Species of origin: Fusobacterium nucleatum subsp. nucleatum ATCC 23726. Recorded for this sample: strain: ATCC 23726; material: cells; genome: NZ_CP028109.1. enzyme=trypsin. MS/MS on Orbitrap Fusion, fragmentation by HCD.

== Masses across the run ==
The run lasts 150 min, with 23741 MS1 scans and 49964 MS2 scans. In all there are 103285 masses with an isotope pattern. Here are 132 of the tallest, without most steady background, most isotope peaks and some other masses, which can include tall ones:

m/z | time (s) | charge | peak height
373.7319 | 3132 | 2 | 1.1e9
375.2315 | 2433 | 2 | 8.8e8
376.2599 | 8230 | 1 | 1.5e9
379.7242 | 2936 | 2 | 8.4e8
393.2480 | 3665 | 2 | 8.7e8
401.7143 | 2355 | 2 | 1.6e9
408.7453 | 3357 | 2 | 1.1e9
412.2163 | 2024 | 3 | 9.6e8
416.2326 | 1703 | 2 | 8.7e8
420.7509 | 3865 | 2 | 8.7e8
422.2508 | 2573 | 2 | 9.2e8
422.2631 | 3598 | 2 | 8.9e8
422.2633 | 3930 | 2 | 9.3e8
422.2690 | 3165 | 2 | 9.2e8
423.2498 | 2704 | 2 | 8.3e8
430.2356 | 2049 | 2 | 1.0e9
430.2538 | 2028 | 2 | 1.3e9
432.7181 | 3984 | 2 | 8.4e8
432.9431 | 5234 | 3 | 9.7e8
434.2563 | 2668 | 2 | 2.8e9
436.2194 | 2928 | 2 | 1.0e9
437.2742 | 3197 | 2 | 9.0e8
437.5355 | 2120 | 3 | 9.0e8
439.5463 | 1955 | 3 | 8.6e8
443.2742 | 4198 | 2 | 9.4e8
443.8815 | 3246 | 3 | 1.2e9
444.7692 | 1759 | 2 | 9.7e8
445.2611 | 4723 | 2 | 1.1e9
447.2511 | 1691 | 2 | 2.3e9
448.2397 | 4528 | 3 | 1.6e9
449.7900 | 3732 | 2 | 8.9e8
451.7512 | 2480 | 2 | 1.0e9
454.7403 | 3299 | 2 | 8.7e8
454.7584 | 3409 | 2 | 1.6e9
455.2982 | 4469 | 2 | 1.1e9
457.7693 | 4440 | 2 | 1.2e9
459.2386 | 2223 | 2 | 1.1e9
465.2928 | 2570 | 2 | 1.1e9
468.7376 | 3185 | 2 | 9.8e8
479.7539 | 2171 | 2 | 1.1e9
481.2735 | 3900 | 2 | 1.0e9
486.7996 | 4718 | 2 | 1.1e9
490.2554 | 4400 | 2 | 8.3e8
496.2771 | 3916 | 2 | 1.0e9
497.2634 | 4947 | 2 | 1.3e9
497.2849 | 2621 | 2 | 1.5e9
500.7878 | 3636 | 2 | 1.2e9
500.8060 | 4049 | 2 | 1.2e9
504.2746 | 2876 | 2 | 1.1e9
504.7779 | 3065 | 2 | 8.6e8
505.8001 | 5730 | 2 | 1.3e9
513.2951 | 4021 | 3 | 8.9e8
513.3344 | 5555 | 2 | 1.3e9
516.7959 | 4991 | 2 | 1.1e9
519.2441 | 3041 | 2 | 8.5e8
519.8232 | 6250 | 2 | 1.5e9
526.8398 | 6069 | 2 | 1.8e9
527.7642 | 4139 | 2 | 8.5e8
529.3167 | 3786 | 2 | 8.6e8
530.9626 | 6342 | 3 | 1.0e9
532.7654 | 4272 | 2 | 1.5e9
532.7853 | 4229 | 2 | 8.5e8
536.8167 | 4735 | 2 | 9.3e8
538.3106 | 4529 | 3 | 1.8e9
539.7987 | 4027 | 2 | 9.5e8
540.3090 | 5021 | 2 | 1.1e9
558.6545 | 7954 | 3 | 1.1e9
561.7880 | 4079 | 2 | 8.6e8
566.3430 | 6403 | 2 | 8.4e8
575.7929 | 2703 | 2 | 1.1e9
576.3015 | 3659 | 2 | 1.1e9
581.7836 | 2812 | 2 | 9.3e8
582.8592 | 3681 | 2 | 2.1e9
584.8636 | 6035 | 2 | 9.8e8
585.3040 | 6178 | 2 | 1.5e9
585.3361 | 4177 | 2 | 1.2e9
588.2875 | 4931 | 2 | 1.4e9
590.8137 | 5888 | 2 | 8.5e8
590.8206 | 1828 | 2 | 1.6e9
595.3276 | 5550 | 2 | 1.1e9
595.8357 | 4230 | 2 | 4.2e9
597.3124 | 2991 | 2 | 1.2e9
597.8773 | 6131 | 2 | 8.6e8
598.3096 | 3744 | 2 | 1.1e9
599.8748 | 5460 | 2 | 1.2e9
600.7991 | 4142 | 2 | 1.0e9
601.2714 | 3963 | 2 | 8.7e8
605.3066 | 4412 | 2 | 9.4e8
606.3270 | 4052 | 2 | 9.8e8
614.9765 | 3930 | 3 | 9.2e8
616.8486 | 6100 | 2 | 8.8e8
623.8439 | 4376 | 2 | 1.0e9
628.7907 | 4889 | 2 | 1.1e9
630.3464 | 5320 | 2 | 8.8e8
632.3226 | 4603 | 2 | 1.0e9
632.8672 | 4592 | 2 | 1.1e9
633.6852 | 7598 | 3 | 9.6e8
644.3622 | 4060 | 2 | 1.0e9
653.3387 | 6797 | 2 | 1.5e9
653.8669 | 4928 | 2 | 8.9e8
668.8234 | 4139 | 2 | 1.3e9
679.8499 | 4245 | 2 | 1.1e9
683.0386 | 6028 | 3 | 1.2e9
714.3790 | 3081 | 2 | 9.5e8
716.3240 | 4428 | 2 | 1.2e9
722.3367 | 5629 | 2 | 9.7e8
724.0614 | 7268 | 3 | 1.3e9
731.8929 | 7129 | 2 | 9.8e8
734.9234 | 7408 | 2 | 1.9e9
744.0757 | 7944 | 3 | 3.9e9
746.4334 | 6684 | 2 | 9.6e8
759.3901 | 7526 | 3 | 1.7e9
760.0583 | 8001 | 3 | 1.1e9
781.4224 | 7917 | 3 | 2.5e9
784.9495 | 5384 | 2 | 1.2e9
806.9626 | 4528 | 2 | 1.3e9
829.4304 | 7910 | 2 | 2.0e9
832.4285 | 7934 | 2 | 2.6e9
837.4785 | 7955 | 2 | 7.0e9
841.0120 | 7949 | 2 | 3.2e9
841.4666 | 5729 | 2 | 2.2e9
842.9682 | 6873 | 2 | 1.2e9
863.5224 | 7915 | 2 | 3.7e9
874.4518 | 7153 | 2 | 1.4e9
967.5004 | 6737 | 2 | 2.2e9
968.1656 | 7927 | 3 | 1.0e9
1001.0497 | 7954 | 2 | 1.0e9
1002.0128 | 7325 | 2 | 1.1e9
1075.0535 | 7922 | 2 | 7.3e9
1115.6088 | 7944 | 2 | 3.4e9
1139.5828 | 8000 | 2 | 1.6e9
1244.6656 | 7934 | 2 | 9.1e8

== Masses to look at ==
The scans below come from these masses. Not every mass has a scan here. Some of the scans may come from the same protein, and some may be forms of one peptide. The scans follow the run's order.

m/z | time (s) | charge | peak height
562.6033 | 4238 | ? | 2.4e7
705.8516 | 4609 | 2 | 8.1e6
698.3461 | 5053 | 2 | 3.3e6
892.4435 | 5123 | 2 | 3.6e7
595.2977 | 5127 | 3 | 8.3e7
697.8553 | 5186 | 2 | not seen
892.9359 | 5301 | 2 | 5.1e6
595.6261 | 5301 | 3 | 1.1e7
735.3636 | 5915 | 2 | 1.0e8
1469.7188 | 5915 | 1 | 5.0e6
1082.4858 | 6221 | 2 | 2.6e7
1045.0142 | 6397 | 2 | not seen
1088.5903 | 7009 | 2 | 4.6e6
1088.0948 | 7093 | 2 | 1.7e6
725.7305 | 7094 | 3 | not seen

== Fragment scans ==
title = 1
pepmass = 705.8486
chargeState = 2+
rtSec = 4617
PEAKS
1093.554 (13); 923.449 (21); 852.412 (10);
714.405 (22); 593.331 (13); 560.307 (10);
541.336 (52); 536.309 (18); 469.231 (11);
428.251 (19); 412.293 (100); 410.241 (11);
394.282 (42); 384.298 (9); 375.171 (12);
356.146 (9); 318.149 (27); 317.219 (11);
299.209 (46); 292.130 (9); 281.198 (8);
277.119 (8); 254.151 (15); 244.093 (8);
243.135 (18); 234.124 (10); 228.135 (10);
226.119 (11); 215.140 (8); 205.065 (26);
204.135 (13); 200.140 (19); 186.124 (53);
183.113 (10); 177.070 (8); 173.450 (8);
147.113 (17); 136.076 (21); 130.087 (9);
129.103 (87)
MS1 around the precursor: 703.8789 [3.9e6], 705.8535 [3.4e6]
Peptide: M(ox)GLGIAYENELGK
Reliability: firm, 99%
Fragment assignments:
129.103,y1-H2O
186.124,y2-H2O
299.209,y3-H2O
318.149,b3
205.065,b2
136.076,Imm-Y
923.449,y8
428.251,y4-H2O
147.113,y1
254.151,b3-CH4SO
204.135,y2
1093.554,y10
375.171,b4
317.219,y3
228.135,internal GLG
560.307,y5
852.412,y7
130.087,y1-NH3
177.070,a2

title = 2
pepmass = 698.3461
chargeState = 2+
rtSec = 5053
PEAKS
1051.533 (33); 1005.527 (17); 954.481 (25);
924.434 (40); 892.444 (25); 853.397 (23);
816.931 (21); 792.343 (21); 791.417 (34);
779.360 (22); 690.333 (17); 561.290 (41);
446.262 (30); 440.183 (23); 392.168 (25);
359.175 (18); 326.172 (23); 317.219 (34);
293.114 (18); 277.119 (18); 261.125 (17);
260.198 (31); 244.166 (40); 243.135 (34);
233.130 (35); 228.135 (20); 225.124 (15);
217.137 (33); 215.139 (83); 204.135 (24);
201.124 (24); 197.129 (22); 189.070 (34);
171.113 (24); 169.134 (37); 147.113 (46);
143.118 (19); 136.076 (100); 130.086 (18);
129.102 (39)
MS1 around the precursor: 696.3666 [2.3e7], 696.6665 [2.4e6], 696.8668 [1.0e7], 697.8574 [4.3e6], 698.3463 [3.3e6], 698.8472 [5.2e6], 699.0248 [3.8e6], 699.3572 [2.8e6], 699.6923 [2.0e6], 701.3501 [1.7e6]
Against scan 1, the neutral mass is about 15.01 Da lighter. Shared peaks include that scan's y1, y2 and y3.
Peptide: MGLGIAYEN(deam)ELGK
Reliability: firm, 99%
Fragment assignments:
136.076,Imm-Y
147.113,y1
561.290,y5
924.434,y8
129.102,y1-H2O
317.219,y3
189.070,b2
446.262,y4
204.135,y2
853.397,y7
228.135,internal GLG
130.086,y1-NH3
359.175,b4
690.333,y6

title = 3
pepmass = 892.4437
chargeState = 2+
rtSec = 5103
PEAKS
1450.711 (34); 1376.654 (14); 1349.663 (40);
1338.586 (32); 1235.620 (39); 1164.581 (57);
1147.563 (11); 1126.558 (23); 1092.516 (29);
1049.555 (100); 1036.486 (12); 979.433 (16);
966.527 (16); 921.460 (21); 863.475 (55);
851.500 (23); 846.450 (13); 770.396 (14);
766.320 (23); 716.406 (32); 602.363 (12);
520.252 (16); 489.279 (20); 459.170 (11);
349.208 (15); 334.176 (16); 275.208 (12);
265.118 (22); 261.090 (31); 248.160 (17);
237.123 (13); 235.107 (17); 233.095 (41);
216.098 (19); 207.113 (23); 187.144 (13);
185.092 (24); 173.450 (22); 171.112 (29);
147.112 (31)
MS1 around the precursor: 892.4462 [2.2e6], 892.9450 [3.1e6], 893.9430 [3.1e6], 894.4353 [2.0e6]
Peptide: VAYTNADWFNIRGEK
Reliability: firm, 99%
Fragment assignments:
1049.555,y8
1164.581,y9
863.475,y7
1349.663,y11
1235.620,y10
1450.711,y12
716.406,y6
147.112,y1
171.112,b2
207.113,internal AY-CO
265.118,internal YT
489.279,y4
216.098,internal TN
235.107,internal AY
334.176,b3
237.123,internal YT-CO
846.450,y7-NH3
602.363,y5
1147.563,y9-NH3

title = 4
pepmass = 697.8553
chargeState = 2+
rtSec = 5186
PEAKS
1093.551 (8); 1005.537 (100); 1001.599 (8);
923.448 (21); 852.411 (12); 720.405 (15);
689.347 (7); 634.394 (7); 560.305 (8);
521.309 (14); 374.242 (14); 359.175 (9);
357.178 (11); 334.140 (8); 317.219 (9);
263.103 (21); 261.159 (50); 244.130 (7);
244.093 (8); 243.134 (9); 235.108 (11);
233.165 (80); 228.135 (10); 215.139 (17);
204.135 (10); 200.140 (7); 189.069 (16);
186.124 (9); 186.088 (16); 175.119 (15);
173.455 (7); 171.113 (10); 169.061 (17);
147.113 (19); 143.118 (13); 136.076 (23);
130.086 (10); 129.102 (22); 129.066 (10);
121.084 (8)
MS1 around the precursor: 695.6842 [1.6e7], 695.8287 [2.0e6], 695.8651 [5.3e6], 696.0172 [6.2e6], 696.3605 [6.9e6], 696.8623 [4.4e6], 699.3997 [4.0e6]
Against scan 2, the neutral mass is about 0.98 Da lighter. Shared peaks include that scan's b2, b4, y1, y2 and y3. Shifted by that mass: scan 2's y5 to 560.305, y6 to 689.347, y7 to 852.411, y8 to 923.448.
Peptide: MGLGIAYENELGK
Reliability: firm, 99%
Fragment assignments:
136.076,Imm-Y
129.102,y1-H2O
923.448,y8
147.113,y1
189.069,b2
852.411,y7
357.178,internal NEL
228.135,internal GLG
204.135,y2
130.086,y1-NH3
317.219,y3
359.175,b4
186.124,y2-H2O
560.305,y5
1093.551,y10
689.347,y6

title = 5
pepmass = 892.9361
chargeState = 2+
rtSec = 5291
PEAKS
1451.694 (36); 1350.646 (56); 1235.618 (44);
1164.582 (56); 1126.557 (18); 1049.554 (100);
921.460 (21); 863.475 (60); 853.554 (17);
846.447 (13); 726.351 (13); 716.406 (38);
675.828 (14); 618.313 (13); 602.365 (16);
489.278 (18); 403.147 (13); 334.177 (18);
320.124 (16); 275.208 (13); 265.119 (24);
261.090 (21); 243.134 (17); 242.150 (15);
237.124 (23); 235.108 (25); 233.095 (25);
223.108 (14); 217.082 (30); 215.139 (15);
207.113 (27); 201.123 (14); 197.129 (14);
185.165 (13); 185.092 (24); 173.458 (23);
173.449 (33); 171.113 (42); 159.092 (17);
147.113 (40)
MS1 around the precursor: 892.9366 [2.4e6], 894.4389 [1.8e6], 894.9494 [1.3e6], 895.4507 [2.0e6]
Compared with scan 3, this peptide measures about 0.98 Da heavier. Recurring here: that scan's y1, y4, y5, y6, y7, y8, y9 and y10. Shifted by that mass: that scan's y11 to 1350.646, y12 to 1451.694.
Peptide: VAYTN(deam)ADWFNIRGEK
Reliability: firm, 99%
Fragment assignments:
1049.554,y8
863.475,y7
1164.582,y9
1350.646,y11
1235.618,y10
171.113,b2
147.113,y1
716.406,y6
1451.694,y12
217.082,internal TN(deam)
207.113,internal AY-CO
235.108,internal AY
265.119,internal YT
237.124,internal YT-CO
489.278,y4
334.177,b3
159.092,Imm-W
602.365,y5
675.828,y11(2+)
726.351,y12(2+)
618.313,y10(2+)
846.447,y7-NH3
403.147,internal TN(deam)AD

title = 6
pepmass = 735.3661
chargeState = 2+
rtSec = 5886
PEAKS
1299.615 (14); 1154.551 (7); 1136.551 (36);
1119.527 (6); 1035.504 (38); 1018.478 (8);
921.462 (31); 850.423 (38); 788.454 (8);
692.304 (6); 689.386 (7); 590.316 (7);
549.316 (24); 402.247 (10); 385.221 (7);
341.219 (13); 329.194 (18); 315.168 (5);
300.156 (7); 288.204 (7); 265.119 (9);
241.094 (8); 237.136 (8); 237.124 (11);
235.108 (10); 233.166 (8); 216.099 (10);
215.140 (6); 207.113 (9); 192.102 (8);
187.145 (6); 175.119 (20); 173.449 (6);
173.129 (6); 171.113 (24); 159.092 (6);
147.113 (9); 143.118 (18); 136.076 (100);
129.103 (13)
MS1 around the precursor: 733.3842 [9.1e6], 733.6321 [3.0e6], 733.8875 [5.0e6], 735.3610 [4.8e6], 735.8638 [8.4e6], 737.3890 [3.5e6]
Compared with scan 3, the neutral mass is about 314.16 Da lighter. Shared peaks include that scan's b2. Shifted by that mass: scan 3's y4 to 175.119 (y1 here), y5 to 288.204 (y2 here), y6 to 402.247 (y3 here), y7 to 549.316 (y4 here), y9 to 850.423 (y6 here).
Peptide: VAYTNADWFNIR
Reliability: firm, 99%
Fragment assignments:
136.076,Imm-Y
1035.504,y8
850.423,y6
1136.551,y9
921.462,y7
549.316,y4
171.113,b2
175.119,y1
143.118,a2
1299.615,y10
237.124,internal YT-CO
402.247,y3
235.108,internal AY
216.099,internal TN
207.113,internal AY-CO
265.119,internal YT
1018.478,y8-NH3
288.204,y2
385.221,y3-NH3
1119.527,y9-NH3
159.092,Imm-W

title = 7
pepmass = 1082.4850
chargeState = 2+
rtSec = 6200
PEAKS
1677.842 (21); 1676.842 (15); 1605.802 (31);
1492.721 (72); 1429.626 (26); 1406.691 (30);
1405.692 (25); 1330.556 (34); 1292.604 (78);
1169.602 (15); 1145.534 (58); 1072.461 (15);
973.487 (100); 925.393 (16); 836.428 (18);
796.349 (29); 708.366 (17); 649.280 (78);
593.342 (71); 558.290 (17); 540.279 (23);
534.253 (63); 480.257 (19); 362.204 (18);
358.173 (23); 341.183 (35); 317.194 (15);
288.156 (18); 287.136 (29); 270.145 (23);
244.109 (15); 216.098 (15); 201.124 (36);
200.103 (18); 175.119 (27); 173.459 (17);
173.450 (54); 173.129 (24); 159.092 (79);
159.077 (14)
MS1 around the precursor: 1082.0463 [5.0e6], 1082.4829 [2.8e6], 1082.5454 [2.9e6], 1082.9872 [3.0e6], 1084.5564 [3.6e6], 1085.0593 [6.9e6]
Peptide: no peptide assigned

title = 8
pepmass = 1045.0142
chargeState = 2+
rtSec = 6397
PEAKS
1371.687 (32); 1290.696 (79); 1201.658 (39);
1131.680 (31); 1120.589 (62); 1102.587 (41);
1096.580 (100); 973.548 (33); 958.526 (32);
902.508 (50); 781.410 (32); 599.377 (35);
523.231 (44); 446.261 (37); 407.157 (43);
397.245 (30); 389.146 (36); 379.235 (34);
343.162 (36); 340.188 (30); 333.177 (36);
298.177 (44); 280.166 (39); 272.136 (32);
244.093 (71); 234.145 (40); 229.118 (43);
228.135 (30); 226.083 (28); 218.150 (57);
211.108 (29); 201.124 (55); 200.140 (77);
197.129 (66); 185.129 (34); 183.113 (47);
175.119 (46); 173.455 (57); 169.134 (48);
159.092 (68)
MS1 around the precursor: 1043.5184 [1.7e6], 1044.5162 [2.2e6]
Peptide: ENYYVSVNPEIGAELTYK
Reliability: tentative, 60%
Fragment assignments:
244.093,b2
1120.589,y10
407.157,b3
1102.587,y10-H2O
389.146,b3-H2O
781.410,y7
226.083,b2-H2O

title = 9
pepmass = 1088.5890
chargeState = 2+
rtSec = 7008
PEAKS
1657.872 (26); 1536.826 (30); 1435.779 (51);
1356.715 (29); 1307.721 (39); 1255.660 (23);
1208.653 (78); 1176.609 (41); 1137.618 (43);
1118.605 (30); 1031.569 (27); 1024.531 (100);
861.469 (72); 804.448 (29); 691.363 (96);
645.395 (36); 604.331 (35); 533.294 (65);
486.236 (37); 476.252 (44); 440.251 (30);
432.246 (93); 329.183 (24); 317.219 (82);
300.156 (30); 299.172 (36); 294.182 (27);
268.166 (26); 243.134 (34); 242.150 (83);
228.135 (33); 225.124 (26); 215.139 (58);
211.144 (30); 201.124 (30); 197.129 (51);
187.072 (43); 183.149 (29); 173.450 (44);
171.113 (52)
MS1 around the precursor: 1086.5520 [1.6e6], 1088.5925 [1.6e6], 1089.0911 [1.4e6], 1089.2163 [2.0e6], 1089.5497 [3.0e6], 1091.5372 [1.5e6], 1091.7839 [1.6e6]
Peptide: IGAMGPLTGAVAIYGISATN(deam)GLK
Reliability: firm, 99%
Fragment assignments:
1024.531,y10
691.363,y7
432.246,y4
242.150,b3
317.219,y3
1208.653,y12
861.469,y9
533.294,y5
215.139,internal LT
171.113,b2
1435.779,y15
197.129,internal LT-H2O
1137.618,y11
1307.721,y13
299.172,internal GAVA
604.331,y6
228.135,internal GAV
1536.826,y16
201.124,internal IS
440.251,internal PLTGA
211.144,internal PL
804.448,y8
183.149,internal PL-CO
268.166,internal GPL
329.183,internal TGAV

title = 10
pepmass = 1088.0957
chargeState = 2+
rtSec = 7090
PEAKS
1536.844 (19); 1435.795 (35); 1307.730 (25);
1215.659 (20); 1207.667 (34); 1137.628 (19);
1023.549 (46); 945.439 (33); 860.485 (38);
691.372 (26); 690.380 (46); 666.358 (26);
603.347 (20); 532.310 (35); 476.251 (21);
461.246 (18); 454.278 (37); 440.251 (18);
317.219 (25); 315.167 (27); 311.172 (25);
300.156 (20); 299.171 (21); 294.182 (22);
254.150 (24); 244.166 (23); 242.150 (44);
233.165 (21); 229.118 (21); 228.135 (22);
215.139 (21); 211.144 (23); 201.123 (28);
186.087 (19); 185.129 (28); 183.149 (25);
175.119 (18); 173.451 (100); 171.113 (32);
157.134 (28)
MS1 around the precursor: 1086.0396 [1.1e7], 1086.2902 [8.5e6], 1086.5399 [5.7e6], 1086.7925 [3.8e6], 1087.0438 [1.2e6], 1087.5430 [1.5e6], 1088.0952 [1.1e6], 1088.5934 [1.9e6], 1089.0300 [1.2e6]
Relative to scan 9, the neutral mass is about 0.99 Da lighter. Recurring here: scan 9's b2, b3 and y3. Shifted by that mass: scan 9's y5 to 532.310, y6 to 603.347, y7 to 690.380, y9 to 860.485, y10 to 1023.549.
Peptide: IGAMGPLTGAVAIYGISATNGLK
Reliability: good, 90%
Fragment assignments:
1023.549,y10
690.380,y7
242.150,b3
860.485,y9
532.310,y5
1207.667,y12
171.113,b2
317.219,y3
228.135,internal GAV
299.171,internal GAVA
603.347,y6
440.251,internal PLTGA

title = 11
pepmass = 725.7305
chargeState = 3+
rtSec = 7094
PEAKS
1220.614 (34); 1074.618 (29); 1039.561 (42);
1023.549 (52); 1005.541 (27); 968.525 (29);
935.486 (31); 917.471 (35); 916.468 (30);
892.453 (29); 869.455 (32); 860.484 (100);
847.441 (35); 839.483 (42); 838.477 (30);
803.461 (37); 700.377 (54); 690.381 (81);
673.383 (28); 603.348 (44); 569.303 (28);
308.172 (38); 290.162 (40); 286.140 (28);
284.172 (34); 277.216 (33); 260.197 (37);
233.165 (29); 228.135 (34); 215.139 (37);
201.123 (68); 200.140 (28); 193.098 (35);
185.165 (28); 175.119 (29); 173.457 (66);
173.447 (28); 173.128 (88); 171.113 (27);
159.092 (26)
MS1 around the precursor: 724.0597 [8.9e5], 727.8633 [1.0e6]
Same neutral mass as scan 10, at another charge and at about the same time. Shared peaks include scan 10's b2, y6, y7, y9 and y10.
Peptide: IGAMGPLTGAVAIYGISATNGLK
Reliability: good, 90%
Fragment assignments:
860.484,y9
690.381,y7
1023.549,y10
603.348,y6
1039.561,b12
260.197,y2
803.461,y8
228.135,internal GAV
869.455,b10
968.525,b11
171.113,b2
1005.541,y10-H2O

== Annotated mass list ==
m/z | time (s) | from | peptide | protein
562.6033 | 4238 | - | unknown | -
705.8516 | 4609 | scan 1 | M(ox)GLGIAYENELGK | Autotransporter beta-domain protein (D5RDJ8)
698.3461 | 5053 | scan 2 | MGLGIAYEN(deam)ELGK | Autotransporter beta-domain protein (D5RDJ8)
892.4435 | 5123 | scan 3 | VAYTNADWFNIRGEK | Autotransporter beta-domain protein (D5RDJ8)
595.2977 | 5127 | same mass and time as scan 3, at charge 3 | VAYTNADWFNIRGEK | Autotransporter beta-domain protein (D5RDJ8)
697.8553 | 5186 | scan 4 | MGLGIAYENELGK | Autotransporter beta-domain protein (D5RDJ8)
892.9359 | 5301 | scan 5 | VAYTN(deam)ADWFNIRGEK | Autotransporter beta-domain protein (D5RDJ8)
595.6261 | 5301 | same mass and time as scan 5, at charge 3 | VAYTN(deam)ADWFNIRGEK | Autotransporter beta-domain protein (D5RDJ8)
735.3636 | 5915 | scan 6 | VAYTNADWFNIR | Autotransporter beta-domain protein (D5RDJ8)
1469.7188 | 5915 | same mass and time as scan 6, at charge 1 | VAYTNADWFNIR | Autotransporter beta-domain protein (D5RDJ8)
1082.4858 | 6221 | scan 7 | unknown | -
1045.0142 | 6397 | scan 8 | ENYYVSVNPEIGAELTYK (uncertain) | Autotransporter beta-domain protein (D5RDJ8), if the peptide is right
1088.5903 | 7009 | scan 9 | IGAMGPLTGAVAIYGISATN(deam)GLK | Receptor family ligand-binding protein (D5RB90)
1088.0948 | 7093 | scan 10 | IGAMGPLTGAVAIYGISATNGLK | Receptor family ligand-binding protein (D5RB90)
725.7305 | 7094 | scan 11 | IGAMGPLTGAVAIYGISATNGLK | Receptor family ligand-binding protein (D5RB90)

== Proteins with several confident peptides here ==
- Scans 1, 2, 3, 4, 5 and 6: 3 peptides of Autotransporter beta-domain protein (HMPREF0397_1283, D5RDJ8). These scans cover residues 2287-2299 and 2309-2323 of its 2368 residues. Scan 8 may belong here too.